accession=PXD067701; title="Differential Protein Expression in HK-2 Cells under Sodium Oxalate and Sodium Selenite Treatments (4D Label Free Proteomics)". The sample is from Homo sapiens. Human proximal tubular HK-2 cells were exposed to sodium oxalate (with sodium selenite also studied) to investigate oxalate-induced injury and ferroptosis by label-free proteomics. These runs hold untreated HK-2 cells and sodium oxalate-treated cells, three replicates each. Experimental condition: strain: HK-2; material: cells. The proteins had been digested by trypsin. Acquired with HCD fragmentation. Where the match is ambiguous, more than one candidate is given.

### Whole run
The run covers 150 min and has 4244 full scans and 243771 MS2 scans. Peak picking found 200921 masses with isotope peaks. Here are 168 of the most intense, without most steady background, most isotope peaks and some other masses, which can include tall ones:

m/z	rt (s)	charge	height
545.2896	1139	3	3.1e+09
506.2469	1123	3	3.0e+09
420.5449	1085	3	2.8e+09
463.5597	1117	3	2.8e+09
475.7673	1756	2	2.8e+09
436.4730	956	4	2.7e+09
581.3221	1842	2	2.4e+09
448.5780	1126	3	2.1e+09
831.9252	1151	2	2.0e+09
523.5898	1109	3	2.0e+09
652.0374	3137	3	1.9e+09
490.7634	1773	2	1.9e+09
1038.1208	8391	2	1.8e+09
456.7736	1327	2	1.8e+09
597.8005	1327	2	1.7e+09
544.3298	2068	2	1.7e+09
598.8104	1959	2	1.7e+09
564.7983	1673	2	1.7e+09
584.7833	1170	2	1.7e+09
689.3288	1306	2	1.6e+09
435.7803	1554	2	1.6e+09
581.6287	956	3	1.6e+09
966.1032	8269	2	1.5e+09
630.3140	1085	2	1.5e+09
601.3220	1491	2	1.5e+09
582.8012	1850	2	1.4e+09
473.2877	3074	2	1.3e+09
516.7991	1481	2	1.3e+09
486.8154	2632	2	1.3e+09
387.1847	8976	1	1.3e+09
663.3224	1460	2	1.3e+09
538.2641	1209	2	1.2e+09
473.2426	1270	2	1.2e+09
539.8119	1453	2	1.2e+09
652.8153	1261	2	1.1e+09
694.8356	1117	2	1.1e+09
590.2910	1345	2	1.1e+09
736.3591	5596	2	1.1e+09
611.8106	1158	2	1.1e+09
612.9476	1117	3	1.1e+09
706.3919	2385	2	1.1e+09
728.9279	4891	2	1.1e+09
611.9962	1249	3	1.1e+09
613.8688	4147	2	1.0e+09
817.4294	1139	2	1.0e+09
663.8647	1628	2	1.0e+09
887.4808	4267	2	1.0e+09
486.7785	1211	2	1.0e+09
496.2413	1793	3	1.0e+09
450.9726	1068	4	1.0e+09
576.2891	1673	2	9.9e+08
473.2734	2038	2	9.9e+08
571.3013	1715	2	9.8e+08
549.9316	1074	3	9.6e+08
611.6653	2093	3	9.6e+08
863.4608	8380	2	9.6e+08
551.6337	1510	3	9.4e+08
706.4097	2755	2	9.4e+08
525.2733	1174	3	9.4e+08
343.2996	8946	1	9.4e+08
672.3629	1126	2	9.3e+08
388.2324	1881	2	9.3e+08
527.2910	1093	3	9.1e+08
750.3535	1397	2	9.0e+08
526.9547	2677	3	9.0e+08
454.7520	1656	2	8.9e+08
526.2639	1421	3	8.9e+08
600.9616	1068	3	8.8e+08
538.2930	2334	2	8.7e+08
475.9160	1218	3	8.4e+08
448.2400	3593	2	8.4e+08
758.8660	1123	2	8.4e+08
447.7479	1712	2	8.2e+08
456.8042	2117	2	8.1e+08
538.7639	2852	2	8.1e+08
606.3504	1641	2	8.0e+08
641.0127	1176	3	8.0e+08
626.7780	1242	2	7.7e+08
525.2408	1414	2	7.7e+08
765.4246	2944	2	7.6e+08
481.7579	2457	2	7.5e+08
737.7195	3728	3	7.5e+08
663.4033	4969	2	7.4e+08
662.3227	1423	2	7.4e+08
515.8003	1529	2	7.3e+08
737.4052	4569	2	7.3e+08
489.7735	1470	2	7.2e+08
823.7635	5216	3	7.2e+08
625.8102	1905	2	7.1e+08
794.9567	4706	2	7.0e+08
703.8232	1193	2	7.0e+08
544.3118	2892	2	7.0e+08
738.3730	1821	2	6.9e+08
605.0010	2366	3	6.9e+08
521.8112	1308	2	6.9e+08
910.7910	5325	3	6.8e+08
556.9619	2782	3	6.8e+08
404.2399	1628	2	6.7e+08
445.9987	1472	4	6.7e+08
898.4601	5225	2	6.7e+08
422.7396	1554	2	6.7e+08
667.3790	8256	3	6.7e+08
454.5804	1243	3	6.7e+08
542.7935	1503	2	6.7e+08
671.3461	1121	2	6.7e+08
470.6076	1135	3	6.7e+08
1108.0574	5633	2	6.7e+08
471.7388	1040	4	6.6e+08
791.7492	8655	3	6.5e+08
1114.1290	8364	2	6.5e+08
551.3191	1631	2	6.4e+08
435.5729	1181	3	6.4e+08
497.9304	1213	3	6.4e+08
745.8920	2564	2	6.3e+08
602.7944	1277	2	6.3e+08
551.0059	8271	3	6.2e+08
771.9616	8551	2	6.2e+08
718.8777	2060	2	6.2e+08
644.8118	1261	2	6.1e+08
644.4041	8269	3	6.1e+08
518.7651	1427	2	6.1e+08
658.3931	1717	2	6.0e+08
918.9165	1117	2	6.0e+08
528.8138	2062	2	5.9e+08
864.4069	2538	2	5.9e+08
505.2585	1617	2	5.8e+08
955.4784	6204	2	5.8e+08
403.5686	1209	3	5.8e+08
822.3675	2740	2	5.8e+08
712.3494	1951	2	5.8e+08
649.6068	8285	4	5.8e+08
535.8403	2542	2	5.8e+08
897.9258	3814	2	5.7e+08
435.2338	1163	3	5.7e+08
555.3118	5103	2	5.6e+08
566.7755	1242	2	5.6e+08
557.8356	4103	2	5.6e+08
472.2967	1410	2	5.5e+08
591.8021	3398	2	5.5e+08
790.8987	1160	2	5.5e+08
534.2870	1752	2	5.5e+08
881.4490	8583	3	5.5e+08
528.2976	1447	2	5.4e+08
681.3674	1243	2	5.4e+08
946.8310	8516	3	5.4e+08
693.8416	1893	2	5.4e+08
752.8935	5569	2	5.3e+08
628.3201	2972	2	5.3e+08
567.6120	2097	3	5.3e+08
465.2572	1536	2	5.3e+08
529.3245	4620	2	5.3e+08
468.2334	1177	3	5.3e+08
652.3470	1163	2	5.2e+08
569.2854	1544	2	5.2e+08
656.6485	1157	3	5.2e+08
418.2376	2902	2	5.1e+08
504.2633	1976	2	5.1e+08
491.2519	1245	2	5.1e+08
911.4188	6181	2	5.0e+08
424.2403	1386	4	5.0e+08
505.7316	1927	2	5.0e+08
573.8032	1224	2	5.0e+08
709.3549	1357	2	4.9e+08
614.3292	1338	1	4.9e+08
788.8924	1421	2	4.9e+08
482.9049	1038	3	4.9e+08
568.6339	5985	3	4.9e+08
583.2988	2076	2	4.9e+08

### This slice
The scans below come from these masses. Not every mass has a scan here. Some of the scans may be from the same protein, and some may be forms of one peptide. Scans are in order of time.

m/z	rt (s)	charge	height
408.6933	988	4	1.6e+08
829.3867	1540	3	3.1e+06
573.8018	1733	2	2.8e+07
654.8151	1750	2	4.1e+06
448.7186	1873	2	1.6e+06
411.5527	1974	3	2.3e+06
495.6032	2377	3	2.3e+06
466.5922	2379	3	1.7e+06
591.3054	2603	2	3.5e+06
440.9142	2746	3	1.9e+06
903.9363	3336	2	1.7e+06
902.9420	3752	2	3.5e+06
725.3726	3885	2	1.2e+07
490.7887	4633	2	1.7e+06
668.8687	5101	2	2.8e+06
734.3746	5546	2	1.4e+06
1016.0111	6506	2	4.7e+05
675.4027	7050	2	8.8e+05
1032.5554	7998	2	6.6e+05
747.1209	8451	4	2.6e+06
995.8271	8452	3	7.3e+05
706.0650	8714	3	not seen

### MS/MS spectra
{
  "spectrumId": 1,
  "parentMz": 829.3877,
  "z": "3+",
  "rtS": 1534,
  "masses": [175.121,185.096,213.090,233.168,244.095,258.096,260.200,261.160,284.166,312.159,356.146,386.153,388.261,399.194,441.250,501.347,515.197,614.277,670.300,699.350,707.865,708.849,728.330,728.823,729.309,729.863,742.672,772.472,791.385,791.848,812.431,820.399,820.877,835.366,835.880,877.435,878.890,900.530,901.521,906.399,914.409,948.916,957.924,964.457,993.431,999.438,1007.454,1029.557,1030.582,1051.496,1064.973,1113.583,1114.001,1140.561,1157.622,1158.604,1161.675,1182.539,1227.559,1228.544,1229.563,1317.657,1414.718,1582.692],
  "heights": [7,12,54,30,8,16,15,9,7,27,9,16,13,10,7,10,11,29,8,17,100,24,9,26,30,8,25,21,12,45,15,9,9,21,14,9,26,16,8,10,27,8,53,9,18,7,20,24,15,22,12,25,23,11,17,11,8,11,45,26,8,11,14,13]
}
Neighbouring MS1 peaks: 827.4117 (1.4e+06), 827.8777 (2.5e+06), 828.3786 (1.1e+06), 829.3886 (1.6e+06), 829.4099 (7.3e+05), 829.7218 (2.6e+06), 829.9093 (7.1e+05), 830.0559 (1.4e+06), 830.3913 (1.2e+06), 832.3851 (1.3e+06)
Proposed peptide: FLPDVSASSPEEPHSDSEGAGSGAR
Certainty: 90%
Competing matches: none in contention
Explained peaks: 175.121: y1 | 233.168: a2 | 261.160: b2 | 312.159: internal-PDV | 399.194: internal-PDVS | 614.277: y13++ | 670.300: y14-NH3++ | 791.385: y9 | 791.848: y16++ | 835.366: y17++ | 878.890: y18++ | 906.399: y10 | 914.409: y19++ | 948.916: y20-H2O++ | 957.924: y20++ | 993.431: y11 | 1007.454: y21++ | 1064.973: y22++ | 1227.559: y13 | 1582.692: y16

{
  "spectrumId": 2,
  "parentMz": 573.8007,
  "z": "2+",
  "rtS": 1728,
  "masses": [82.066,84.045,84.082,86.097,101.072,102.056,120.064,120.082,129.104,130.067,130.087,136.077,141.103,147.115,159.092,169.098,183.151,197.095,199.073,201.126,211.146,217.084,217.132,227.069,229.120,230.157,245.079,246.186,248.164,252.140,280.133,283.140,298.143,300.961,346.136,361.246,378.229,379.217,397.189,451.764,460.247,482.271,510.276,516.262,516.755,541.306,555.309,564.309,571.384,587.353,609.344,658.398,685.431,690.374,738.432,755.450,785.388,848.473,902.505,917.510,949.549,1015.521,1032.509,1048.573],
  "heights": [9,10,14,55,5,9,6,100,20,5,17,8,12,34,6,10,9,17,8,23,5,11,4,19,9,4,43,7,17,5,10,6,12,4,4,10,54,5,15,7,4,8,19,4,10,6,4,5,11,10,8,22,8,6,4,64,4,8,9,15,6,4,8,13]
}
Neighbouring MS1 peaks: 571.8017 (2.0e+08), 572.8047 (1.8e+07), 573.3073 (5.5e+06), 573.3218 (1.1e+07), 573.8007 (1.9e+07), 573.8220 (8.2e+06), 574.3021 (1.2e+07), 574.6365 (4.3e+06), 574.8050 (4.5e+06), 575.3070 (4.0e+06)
Proposed peptide: EDFPANNIVK
Certainty: 99%
Competing matches: none in contention
Explained peaks: 84.045: imm. E-H2O | 84.082: imm. K-NH3 | 86.097: imm. L/I | 102.056: a1 | 120.082: imm. F | 129.104: y1-H2O | 130.087: y1-NH3 | 141.103: internal-PA-CO | 147.115: y1 | 169.098: internal-PA | 217.084: a2 | 227.069: b2-H2O | 245.079: b2 | 246.186: y2 | 378.229: y7++ | 397.189: internal-PANN | 451.764: y8++ | 510.276: internal-PANNI | 587.353: y5 | 609.344: internal-PANNIV | 658.398: y6 | 738.432: y7-NH3 | 755.450: y7

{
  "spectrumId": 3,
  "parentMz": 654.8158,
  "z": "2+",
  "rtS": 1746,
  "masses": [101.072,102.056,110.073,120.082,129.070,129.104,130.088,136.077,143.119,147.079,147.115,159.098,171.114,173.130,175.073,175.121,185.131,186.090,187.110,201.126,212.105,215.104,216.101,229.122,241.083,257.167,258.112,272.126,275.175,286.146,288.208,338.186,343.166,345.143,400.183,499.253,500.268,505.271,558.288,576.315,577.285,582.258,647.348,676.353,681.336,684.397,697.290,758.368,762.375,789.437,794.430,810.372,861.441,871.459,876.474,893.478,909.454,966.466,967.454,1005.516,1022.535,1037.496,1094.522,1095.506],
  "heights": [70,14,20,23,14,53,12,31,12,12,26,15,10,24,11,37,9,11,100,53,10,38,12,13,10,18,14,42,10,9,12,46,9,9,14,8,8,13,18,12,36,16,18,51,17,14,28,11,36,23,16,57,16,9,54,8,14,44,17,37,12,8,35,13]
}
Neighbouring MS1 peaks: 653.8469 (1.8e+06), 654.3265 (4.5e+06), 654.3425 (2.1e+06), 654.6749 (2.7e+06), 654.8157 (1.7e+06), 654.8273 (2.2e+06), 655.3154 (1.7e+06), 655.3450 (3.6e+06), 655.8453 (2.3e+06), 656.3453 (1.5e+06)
Proposed peptide: DVGAGVIDEDYR
Certainty: 99%
Competing matches: none in contention
Explained peaks: 102.056: imm. E | 136.077: imm. Y | 175.121: y1 | 186.090: internal-GAG | 187.110: a2 | 215.104: b2 | 272.126: b3 | 338.186: y2 | 343.166: b4 | 400.183: b5 | 499.253: b6 | 582.258: y4 | 697.290: y5 | 810.372: y6 | 909.454: y7 | 966.466: y8 | 1037.496: y9 | 1094.522: y10

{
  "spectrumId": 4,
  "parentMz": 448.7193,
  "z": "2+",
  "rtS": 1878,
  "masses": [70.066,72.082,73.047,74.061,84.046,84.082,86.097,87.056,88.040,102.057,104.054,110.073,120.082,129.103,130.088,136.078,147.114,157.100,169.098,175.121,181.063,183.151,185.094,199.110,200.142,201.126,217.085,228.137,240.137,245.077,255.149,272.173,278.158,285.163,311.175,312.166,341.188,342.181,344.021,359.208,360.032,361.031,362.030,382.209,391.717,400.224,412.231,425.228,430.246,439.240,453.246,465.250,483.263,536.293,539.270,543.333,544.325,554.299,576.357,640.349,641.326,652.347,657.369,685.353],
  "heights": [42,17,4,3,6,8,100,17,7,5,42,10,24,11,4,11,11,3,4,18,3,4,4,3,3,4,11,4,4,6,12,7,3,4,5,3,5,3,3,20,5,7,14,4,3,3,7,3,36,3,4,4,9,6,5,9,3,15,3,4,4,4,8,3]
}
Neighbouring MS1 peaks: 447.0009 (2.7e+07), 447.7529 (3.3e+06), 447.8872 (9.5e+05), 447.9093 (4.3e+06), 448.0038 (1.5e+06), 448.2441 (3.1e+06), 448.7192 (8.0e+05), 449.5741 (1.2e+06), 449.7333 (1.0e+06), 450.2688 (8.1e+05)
Proposed peptide: DEINFMK
Certainty: 65%
Competing matches: none in contention
Explained peaks: 84.046: imm. E-H2O | 84.082: imm. K-NH3 | 86.097: imm. L/I | 87.056: imm. N | 88.040: a1 | 102.057: imm. E | 104.054: imm. M | 120.082: imm. F | 129.103: y1-H2O | 130.088: y1-NH3 | 147.114: y1 | 217.085: a2 | 245.077: b2 | 278.158: y2 | 425.228: y3 | 539.270: y4 | 652.347: y5

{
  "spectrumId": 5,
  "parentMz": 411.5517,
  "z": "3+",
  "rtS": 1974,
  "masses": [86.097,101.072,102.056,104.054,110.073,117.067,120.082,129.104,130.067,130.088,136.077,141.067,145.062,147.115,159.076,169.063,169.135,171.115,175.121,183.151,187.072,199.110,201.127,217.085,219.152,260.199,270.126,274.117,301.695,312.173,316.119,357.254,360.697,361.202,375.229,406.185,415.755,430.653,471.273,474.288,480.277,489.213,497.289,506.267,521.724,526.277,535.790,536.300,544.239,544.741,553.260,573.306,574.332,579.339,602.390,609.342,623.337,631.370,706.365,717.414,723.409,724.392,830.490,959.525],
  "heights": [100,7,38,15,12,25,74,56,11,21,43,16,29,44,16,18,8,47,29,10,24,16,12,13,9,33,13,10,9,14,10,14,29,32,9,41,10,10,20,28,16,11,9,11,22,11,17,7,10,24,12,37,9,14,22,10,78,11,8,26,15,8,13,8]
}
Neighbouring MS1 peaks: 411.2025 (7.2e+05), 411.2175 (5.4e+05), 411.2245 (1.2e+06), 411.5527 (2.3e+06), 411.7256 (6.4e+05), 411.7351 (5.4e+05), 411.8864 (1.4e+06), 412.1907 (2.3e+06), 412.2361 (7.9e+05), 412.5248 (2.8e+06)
Proposed peptide: SGEELDKLWR
Certainty: 99%
Competing matches: none in contention
Explained peaks: 86.097: imm. L/I | 102.056: imm. E | 117.067: a2 | 145.062: b2 | 175.121: y1 | 301.695: y4++ | 316.119: internal-GEE | 361.202: y2 | 415.755: y6++ | 471.273: y7-H2O++ | 474.288: y3 | 480.277: y7++ | 535.790: y8-H2O++ | 573.306: y9++ | 602.390: y4 | 717.414: y5 | 830.490: y6

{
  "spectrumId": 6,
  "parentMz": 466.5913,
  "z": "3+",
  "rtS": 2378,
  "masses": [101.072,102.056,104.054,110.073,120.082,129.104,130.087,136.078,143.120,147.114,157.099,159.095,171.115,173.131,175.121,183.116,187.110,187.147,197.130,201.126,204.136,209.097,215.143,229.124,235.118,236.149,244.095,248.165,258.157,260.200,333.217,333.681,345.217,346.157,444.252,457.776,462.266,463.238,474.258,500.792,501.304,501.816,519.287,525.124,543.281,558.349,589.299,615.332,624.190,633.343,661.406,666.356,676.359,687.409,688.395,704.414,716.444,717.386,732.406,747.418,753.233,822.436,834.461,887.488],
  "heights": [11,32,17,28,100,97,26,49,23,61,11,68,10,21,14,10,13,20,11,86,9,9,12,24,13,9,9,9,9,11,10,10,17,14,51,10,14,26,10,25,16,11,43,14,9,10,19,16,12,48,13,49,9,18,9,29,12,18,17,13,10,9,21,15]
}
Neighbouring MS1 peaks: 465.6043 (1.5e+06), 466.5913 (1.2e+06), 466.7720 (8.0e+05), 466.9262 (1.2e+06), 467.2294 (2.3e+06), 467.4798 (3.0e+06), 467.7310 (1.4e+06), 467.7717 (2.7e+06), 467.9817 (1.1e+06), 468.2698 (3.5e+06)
Proposed peptide: HPEVIGVFGESVK
Certainty: 99%
Competing matches: none in contention
Explained peaks: 102.056: imm. E | 110.073: imm. H | 120.082: imm. F | 129.104: y1-H2O | 130.087: y1-NH3 | 147.114: y1 | 235.118: b2 | 333.217: y3 | 333.681: y6++ | 346.157: b3-H2O | 444.252: y4-H2O | 462.266: y4 | 463.238: b4 | 519.287: y5 | 615.332: b6-H2O | 633.343: b6 | 666.356: y6 | 704.414: a7 | 732.406: b7 | 747.418: y7-H2O | 822.436: y8

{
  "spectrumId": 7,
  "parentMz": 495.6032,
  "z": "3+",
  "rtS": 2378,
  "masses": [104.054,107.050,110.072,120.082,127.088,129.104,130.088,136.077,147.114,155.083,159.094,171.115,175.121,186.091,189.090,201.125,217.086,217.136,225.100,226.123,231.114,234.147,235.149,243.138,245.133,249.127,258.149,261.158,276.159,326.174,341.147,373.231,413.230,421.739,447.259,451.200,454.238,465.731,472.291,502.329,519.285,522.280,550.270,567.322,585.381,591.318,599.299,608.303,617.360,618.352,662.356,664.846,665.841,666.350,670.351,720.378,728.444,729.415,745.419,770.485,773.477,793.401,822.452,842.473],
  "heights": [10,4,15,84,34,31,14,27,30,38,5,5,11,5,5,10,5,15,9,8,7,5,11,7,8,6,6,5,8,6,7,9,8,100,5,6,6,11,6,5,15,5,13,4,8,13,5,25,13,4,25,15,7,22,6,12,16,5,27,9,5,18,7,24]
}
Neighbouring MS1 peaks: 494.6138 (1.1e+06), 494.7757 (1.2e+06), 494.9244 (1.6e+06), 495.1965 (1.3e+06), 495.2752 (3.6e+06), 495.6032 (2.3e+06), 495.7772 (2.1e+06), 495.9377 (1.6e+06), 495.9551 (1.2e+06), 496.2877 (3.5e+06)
Compared with scan 6, the neutral mass is about 87.04 Da heavier. Recurring here: that scan's y1, y5, y6 and y8. Shifted by that mass: that scan's b4 to 550.270 (b5 here), b6 to 720.378 (b7 here).
Proposed peptide: SHPEVIGVFGESVK
Certainty: 99%
Competing matches: none in contention
Explained peaks: 110.072: imm. H | 120.082: imm. F | 129.104: y1-H2O | 130.088: y1-NH3 | 147.114: y1 | 225.100: b2 | 326.174: internal-PEV | 451.200: b4 | 519.285: y5 | 550.270: b5 | 666.350: y6 | 720.378: b7 | 822.452: y8

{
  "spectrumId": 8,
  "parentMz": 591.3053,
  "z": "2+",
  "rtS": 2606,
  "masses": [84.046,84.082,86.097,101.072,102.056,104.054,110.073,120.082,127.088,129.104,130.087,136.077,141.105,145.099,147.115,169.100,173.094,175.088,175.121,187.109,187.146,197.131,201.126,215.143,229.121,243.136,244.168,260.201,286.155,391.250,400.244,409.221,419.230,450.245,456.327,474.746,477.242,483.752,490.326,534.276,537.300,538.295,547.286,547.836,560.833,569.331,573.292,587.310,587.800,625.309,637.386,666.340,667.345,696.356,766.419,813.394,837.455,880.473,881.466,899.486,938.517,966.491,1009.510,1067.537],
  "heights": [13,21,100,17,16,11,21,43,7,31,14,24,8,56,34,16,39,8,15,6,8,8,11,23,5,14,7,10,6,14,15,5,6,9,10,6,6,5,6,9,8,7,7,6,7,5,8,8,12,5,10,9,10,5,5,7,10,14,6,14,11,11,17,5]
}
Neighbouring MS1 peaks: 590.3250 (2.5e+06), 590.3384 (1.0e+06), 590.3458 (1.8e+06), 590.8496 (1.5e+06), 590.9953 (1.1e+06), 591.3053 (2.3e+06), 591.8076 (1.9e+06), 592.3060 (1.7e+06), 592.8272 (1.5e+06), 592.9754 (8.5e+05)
Proposed peptide: TAENEFVMLK
Certainty: 99%
Competing matches: none in contention
Explained peaks: 84.046: imm. E-H2O | 84.082: imm. K-NH3 | 86.097: imm. L/I | 102.056: imm. E | 104.054: imm. M | 120.082: imm. F | 129.104: y1-H2O | 130.087: y1-NH3 | 145.099: a2 | 147.115: y1 | 173.094: b2 | 260.201: y2 | 637.386: y5 | 880.473: y7 | 1009.510: y8

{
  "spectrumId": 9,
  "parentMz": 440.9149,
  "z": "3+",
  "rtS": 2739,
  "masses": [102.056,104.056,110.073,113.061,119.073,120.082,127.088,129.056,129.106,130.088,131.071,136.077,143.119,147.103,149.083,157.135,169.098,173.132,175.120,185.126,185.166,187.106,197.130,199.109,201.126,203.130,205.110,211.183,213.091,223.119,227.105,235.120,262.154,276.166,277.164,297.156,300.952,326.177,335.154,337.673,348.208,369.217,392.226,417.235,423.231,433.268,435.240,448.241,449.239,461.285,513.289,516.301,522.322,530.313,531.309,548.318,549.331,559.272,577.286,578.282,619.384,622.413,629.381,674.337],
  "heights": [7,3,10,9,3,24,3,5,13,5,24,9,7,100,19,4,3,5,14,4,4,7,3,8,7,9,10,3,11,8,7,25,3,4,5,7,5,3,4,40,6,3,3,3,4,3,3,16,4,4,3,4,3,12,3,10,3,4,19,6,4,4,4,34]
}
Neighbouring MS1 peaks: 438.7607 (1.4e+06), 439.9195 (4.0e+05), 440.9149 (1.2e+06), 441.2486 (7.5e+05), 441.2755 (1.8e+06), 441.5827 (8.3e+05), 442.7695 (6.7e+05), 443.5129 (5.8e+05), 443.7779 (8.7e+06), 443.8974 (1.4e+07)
Proposed peptide: PHLLSVPELC(cam)R
Certainty: 99%
Competing matches: none in contention
Explained peaks: 102.056: imm. E | 110.073: imm. H | 175.120: y1 | 235.120: b2 | 326.177: internal-VPE | 335.154: y2 | 337.673: y5++ | 348.208: b3 | 435.240: precursor-NH3+++ | 448.241: y3 | 461.285: b4 | 530.313: b5-H2O | 548.318: b5 | 559.272: y4-H2O | 577.286: y4 | 629.381: b6-H2O | 674.337: y5

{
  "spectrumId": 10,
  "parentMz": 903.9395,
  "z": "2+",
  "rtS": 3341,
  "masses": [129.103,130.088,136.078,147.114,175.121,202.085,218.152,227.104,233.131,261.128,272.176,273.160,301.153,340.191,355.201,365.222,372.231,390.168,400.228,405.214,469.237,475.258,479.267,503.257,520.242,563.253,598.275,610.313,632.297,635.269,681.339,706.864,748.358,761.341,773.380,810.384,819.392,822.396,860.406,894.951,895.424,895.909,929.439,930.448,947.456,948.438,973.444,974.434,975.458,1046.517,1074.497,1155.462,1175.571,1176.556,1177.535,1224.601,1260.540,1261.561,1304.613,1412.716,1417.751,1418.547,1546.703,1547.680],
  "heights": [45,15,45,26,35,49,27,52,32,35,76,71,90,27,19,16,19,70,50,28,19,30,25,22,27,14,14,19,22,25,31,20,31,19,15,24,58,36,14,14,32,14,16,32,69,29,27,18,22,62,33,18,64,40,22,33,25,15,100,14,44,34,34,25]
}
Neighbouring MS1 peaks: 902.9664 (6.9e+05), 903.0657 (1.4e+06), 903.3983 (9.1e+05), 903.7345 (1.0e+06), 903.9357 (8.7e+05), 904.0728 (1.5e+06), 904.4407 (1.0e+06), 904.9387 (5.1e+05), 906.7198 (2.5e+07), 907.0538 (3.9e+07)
Proposed peptide: YPEIEEVQALDDTER
Certainty: 99%
Competing matches: none in contention
Explained peaks: 136.078: imm. Y | 175.121: y1 | 227.104: internal-PE | 233.131: a2 | 261.128: b2 | 340.191: internal-PEI | 390.168: b3 | 405.214: y3 | 469.237: internal-PEIE | 475.258: a4 | 503.257: b4 | 520.242: y4 | 598.275: internal-PEIEE | 632.297: b5 | 635.269: y5 | 748.358: y6 | 761.341: b6 | 819.392: y7 | 822.396: y14++ | 860.406: b7 | 895.424: precursor-NH3++ | 929.439: y8-H2O | 947.456: y8 | 1046.517: y9 | 1175.571: y10 | 1304.613: y11 | 1546.703: y13

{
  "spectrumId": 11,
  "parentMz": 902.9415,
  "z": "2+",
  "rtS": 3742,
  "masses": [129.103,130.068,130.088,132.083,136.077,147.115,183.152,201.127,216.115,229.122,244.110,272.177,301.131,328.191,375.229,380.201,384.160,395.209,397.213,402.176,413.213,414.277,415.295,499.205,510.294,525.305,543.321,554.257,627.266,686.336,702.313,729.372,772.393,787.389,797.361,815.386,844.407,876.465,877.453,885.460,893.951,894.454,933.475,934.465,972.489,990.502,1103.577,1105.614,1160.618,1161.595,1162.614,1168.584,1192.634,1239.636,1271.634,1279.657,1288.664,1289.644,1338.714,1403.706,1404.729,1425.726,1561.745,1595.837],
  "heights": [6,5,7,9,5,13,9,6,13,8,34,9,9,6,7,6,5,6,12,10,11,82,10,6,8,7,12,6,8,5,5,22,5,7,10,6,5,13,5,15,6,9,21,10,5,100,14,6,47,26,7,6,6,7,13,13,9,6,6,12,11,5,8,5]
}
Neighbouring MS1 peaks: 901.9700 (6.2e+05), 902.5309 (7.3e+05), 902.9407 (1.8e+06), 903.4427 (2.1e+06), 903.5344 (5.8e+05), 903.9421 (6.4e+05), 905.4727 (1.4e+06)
Proposed peptide: GWGTDQGIGGFGEEPGIK
Certainty: 99%
Competing matches: none in contention
Explained peaks: 129.103: y1-H2O | 130.088: y1-NH3 | 147.115: y1 | 216.115: a2 | 244.110: b2 | 301.131: b3 | 384.160: b4-H2O | 397.213: internal-EPGI | 402.176: b4 | 414.277: y4 | 499.205: b5-H2O | 525.305: y5-H2O | 543.321: y5 | 627.266: b6-H2O | 729.372: y7 | 772.393: y16-H2O++ | 797.361: b8-H2O | 815.386: b8 | 876.465: y8 | 933.475: y9 | 972.489: y10-H2O | 990.502: y10 | 1103.577: y11 | 1160.618: y12 | 1271.634: y13-NH3 | 1288.664: y13 | 1403.706: y14 | 1561.745: y16

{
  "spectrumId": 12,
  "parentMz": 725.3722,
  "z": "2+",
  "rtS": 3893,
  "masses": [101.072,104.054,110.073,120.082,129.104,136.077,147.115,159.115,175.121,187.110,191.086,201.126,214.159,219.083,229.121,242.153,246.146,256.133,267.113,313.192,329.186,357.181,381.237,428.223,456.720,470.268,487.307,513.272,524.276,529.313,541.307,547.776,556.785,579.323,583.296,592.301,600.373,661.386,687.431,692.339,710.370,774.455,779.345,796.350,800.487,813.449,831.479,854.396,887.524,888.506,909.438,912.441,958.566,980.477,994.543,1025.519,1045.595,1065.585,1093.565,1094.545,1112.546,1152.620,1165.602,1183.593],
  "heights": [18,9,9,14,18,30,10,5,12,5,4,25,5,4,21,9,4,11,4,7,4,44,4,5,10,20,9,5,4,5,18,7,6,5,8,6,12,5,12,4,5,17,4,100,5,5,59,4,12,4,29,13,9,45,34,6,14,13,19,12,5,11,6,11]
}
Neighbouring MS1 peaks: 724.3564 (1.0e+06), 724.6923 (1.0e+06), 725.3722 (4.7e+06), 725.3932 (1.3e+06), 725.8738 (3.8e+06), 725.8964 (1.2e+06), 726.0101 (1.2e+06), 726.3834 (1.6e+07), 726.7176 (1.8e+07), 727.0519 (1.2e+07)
Proposed peptide: DIQIALPSGC(cam)YGR
Certainty: 99%
Competing matches: none in contention
Explained peaks: 101.072: imm. Q | 136.077: imm. Y | 175.121: y1 | 201.126: a2 | 214.159: internal-IQ-CO | 229.121: b2 | 242.153: internal-IQ | 313.192: internal-QIA | 329.186: a3 | 357.181: b3 | 470.268: b4 | 524.276: b5-NH3 | 541.307: b5 | 796.350: y7 | 909.438: y8 | 980.477: y9 | 1093.565: y10

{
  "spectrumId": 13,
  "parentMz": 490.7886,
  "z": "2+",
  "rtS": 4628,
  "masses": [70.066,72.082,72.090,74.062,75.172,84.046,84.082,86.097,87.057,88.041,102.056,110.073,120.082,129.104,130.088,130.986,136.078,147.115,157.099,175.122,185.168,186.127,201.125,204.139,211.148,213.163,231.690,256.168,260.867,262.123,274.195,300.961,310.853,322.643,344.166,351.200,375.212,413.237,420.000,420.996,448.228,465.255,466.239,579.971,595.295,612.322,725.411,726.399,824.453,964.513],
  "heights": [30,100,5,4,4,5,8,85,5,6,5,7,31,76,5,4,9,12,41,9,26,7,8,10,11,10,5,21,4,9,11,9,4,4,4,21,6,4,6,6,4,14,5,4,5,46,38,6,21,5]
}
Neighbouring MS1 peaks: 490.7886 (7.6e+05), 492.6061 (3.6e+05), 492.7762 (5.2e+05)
Proposed peptide: GVVLFNFGK
Certainty: 99%
Competing matches: none in contention
Explained peaks: 72.082: imm. V | 84.082: imm. K-NH3 | 86.097: imm. L/I | 87.057: imm. N | 120.082: imm. F | 129.104: a2 | 130.088: y1-NH3 | 147.115: y1 | 157.099: b2 | 185.168: internal-VL-CO | 186.127: y2-H2O | 204.139: y2 | 213.163: internal-VL | 256.168: b3 | 262.123: internal-FN | 351.200: y3 | 448.228: y4-NH3 | 465.255: y4 | 595.295: y5-NH3 | 612.322: y5 | 725.411: y6

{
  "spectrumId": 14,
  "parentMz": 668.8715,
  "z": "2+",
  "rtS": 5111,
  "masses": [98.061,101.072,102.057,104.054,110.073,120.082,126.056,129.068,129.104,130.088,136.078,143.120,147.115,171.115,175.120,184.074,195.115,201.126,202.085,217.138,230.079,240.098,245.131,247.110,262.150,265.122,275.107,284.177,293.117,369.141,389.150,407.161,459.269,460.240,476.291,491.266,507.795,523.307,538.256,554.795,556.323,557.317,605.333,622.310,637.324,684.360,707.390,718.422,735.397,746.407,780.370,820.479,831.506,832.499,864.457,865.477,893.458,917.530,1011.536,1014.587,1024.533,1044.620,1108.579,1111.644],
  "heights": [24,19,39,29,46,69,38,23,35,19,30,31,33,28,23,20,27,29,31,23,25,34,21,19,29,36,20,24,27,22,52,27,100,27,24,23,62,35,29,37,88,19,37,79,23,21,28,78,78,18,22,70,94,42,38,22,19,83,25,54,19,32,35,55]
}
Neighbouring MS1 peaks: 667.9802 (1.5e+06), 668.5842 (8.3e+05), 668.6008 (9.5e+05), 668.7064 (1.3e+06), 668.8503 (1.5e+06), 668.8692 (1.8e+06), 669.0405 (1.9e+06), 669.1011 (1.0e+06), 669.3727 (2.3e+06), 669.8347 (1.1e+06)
Proposed peptide: EYNVLLETLSR
Certainty: 99%
Competing matches: none in contention
Explained peaks: 102.057: a1 | 136.078: imm. Y | 175.120: y1 | 245.131: y2-NH3 | 262.150: y2 | 265.122: a2 | 275.107: b2-H2O | 293.117: b2 | 389.150: b3-H2O | 407.161: b3 | 476.291: y4 | 605.333: y5 | 718.422: y6 | 831.506: y7 | 1044.620: y9

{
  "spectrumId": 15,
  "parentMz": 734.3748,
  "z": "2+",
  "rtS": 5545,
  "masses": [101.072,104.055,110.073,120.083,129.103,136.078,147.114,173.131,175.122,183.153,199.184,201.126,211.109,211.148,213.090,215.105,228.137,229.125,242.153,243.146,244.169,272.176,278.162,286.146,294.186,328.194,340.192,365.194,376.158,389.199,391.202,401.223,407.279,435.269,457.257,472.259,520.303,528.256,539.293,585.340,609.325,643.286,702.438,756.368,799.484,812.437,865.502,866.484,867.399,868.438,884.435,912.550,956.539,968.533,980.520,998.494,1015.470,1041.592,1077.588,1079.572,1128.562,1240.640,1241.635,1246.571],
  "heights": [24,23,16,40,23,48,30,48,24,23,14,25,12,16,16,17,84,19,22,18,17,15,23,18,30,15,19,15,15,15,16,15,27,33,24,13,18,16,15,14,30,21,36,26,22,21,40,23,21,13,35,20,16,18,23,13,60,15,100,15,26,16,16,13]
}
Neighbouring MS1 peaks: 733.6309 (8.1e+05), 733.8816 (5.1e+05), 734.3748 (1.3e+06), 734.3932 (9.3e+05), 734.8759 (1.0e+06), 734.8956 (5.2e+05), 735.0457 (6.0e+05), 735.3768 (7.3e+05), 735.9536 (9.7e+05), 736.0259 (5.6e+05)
Proposed peptide: EPLLMQLDYSMK
Certainty: 99%
Competing matches: none in contention
Explained peaks: 101.072: imm. Q | 104.055: imm. M | 129.103: y1-H2O | 136.078: imm. Y | 147.114: y1 | 278.162: y2 | 340.192: b3 | 365.194: y3 | 435.269: b4-H2O | 528.256: y4 | 643.286: y5 | 756.368: y6 | 867.399: y7-NH3 | 884.435: y7 | 1015.470: y8 | 1128.562: y9 | 1241.635: y10

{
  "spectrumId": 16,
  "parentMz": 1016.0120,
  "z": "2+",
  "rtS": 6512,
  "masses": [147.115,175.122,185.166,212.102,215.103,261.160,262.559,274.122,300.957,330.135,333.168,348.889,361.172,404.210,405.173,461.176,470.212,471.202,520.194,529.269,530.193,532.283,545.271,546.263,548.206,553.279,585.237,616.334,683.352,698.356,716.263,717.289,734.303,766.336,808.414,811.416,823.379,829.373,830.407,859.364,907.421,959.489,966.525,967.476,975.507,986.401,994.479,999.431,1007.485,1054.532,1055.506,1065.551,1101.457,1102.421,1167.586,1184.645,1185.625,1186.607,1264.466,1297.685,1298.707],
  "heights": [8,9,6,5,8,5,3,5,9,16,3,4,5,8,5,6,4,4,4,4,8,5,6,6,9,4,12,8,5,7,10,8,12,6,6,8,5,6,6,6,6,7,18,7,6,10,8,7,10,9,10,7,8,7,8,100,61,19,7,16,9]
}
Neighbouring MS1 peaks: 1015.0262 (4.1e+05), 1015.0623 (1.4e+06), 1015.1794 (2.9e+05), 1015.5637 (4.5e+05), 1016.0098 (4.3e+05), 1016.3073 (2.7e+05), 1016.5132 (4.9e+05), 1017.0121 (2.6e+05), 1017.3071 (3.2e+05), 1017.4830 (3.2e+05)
Proposed peptide: DVDMSWIPQETLNQINK
Certainty: 99%
Competing matches: none in contention
Explained peaks: 147.115: y1 | 215.103: b2 | 261.160: y2 | 330.135: b3 | 461.176: b4 | 520.194: internal-DMSW | 530.193: b5-H2O | 548.206: b5 | 616.334: y5 | 716.263: b6-H2O | 734.303: b6 | 829.373: b7-H2O | 1007.485: precursor-NH3++ | 1167.586: y10-NH3 | 1184.645: y10 | 1297.685: y11

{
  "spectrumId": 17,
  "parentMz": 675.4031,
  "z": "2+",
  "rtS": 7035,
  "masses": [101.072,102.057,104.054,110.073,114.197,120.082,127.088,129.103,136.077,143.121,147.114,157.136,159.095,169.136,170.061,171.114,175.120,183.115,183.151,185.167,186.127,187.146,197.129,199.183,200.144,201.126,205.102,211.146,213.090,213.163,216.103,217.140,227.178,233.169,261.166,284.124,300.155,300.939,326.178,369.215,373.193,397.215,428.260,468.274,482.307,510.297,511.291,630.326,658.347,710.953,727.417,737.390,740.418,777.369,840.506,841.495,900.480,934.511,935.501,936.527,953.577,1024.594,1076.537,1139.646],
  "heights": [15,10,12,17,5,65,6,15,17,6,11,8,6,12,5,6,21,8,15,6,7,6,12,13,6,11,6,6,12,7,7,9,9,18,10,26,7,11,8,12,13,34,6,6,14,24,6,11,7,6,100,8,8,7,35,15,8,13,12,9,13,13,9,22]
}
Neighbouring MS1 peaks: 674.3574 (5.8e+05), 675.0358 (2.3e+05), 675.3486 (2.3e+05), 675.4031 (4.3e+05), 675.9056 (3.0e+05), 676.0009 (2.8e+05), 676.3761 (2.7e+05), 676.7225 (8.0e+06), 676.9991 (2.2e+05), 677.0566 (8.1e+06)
Proposed peptide: LPDALLPNLLDR
Certainty: 85%
Competing matches: none in contention
Explained peaks: 175.120: y1 | 183.151: a2 | 211.146: b2 | 284.124: internal-PDA | 300.155: internal-DAL | 326.178: b3 | 369.215: a4 | 397.215: b4 | 510.297: b5 | 727.417: y6 | 840.506: y7 | 953.577: y8 | 1139.646: y10

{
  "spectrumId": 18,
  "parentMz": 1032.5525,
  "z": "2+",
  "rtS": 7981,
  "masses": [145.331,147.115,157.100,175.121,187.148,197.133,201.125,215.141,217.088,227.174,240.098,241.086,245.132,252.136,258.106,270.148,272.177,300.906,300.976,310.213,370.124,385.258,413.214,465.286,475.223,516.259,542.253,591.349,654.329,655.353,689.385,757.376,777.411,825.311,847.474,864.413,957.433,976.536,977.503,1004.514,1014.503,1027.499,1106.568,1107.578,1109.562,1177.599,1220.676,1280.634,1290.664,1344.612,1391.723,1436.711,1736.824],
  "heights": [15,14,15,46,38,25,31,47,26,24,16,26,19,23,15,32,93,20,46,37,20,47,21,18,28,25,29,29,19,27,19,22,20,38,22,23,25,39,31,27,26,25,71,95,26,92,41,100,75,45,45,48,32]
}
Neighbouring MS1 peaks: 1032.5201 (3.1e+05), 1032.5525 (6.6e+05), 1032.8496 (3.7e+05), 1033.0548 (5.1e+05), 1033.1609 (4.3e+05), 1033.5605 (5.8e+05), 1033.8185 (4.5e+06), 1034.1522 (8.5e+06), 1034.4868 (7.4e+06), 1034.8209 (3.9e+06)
Proposed peptide: LTISEETLANNTWSLMLK
Certainty: 90%
Competing matches: none in contention
Explained peaks: 147.115: y1 | 187.148: a2 | 215.141: b2 | 310.213: b3-H2O | 413.214: internal-LANN | 591.349: y5 | 1106.568: y9 | 1107.578: y9 isotope | 1177.599: y10 | 1290.664: y11 | 1391.723: y12 | 1736.824: y15

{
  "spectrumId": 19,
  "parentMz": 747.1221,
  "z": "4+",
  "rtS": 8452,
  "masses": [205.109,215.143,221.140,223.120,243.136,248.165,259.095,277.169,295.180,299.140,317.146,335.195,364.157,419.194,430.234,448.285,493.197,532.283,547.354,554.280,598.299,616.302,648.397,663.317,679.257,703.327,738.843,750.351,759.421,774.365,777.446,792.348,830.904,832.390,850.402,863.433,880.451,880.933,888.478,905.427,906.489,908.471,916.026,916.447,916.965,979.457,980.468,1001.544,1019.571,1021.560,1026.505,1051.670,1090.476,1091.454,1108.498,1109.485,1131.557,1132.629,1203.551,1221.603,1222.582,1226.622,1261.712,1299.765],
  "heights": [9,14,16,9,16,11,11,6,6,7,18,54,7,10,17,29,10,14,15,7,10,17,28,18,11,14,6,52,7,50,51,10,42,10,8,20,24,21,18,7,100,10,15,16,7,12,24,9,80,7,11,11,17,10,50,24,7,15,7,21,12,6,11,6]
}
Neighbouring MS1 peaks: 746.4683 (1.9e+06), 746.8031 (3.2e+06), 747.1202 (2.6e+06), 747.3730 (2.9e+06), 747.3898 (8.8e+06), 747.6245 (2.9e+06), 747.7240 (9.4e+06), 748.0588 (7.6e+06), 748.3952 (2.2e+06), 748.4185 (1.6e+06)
Proposed peptide: SNHAEAAQC(cam)LVHSAALVAEYLSMLEDR
Certainty: 90%
Competing matches: none in contention
Explained peaks: 419.194: y3 | 532.283: y4 | 554.280: b16+++ | 663.317: y5 | 703.327: b13++ | 738.843: b14++ | 750.351: y6 | 774.365: b15++ | 792.348: b8-NH3 | 830.904: b16++ | 863.433: y7 | 880.451: b17++ | 980.468: b19++ | 1026.505: y8
Likely also present: TSQIGESFEEILEETVISTK, 3+, precursor 747.39. Ions: 248.165: y2 | 317.146: b3 | 335.195: y3 | 430.234: b4 | 547.354: y5 | 616.302: b6 | 648.397: y6 | 777.446: y7 | 850.402: b8 | 906.489: y8 | 1019.571: y9

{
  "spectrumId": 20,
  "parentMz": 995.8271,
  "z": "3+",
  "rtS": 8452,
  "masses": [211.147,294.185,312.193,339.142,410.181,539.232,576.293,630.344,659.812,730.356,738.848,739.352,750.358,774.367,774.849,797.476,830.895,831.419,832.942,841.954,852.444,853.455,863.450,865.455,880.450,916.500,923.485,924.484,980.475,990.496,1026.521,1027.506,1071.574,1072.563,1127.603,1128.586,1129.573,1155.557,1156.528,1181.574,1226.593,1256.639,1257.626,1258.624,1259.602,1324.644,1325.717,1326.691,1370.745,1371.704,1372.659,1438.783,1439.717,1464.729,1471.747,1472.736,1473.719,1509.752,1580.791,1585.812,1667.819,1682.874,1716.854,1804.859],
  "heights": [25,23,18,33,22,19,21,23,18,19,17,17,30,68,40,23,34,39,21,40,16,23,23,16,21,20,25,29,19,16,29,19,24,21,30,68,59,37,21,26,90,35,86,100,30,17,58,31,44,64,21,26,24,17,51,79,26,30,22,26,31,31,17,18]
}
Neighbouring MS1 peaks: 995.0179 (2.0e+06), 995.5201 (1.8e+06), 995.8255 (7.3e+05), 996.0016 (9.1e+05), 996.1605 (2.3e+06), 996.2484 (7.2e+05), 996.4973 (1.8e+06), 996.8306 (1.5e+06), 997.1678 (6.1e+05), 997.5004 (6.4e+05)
Same neutral mass as scan 19, in a different charge state and at about the same time. Recurring here: scan 19's b14++, b15++, b16++, b19++ and y6.
Proposed peptide: SNHAEAAQC(cam)LVHSAALVAEYLSMLEDR
Certainty: 90%
Competing matches: none in contention
Explained peaks: 339.142: b3 | 410.181: b4 | 659.812: b12++ | 738.848: b14++ | 739.352: b14++ isotope | 750.358: y6 | 774.367: b15++ | 830.895: b16++ | 980.475: b19++ | 1155.557: y9 | 1226.593: y10 | 1509.752: y13 | 1580.791: y14 | 1667.819: y15 | 1804.859: y16

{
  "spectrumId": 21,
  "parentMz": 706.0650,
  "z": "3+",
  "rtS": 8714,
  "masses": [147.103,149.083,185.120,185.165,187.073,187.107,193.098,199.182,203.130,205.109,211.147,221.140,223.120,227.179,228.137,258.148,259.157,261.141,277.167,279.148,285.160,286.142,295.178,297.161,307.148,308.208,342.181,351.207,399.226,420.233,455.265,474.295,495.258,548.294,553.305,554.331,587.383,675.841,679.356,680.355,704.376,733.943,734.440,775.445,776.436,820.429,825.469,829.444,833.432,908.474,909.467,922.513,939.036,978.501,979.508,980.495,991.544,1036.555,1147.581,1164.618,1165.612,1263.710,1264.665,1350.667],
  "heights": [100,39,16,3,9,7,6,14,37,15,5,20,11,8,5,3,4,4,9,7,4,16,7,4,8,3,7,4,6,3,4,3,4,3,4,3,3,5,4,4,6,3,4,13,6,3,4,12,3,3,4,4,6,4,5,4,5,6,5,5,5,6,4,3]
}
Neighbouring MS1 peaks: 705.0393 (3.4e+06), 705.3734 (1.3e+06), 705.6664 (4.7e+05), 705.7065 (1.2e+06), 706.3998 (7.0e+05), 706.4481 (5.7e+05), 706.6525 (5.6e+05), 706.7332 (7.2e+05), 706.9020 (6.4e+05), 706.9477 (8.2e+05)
Proposed peptide: DAVLLNNIVQNFGMLDLVK
Certainty: 90%
Competing matches: none in contention
Explained peaks: 187.073: b2 | 258.148: a3 | 286.142: b3 | 399.226: b4 | 474.295: y4 | 587.383: y5 | 775.445: y7 | 922.513: y8 | 1036.555: y9 | 1147.581: y10-NH3 | 1164.618: y10 | 1165.612: y10 isotope

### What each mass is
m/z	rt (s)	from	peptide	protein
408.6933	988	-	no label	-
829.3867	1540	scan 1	FLPDVSASSPEEPHSDSEGAGSGAR	RETREG2
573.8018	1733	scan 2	EDFPANNIVK	SSR1
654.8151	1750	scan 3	DVGAGVIDEDYR	DUT
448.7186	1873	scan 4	DEINFMK (uncertain)	KRT5 (or a close relative), a contaminant, if the peptide is right
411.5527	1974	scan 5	SGEELDKLWR	LRPAP1
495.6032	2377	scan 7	SHPEVIGVFGESVK	TIMM21
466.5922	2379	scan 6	HPEVIGVFGESVK	TIMM21
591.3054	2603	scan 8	TAENEFVMLK	KRT5 (or a close relative), a contaminant
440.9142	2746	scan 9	PHLLSVPELC(cam)R	RETREG2
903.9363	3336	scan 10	YPEIEEVQALDDTER	DUT
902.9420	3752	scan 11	GWGTDQGIGGFGEEPGIK	IER3IP1
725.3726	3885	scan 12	DIQIALPSGC(cam)YGR	DUT
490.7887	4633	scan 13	GVVLFNFGK	DUT
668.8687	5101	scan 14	EYNVLLETLSR	LRPAP1
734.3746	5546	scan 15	EPLLMQLDYSMK	RETREG2
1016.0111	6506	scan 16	DVDMSWIPQETLNQINK	SSR1
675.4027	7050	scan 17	LPDALLPNLLDR	DOCK7
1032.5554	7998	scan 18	LTISEETLANNTWSLMLK	VIRMA
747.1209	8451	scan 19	SNHAEAAQC(cam)LVHSAALVAEYLSMLEDR	DOCK7
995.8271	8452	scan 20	SNHAEAAQC(cam)LVHSAALVAEYLSMLEDR	DOCK7
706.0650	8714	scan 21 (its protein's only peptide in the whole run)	DAVLLNNIVQNFGMLDLVK	GMEB2 (rests on one peptide)

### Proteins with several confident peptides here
- Scans 1, 9 and 15: 3 peptides of Reticulophagy regulator 2 (RETREG2, Q8NC44). These scans cover residues 124-159 and 237-248 of its 543 residues.
- Scans 2 and 16: 2 peptides of Translocon-associated protein subunit alpha (SSR1, P43307). These scans cover residues 93-102 and 250-266 of its 286 residues.
- Scans 3, 10, 12 and 13: 4 peptides of Deoxyuridine 5'-triphosphate nucleotidohydrolase, mitochondrial (DUT, P33316). These scans cover residues 157-169, 183-194, 198-206 and 227-241 of its 252 residues.
- Scans 5 and 14: 2 peptides of Alpha-2-macroglobulin receptor-associated protein (LRPAP1, P30533). These scans cover residues 165-174 and 185-195 of its 357 residues.
- Scans 6 and 7: 2 peptides of Mitochondrial import inner membrane translocase subunit Tim21 (TIMM21, Q9BVV7). These scans cover residues 151-164 of its 248 residues.
- Scans 17, 19 and 20: 2 peptides of Dedicator of cytokinesis protein 7 (DOCK7, Q96N67). These scans cover residues 202-213 and 1702-1728 of its 2140 residues.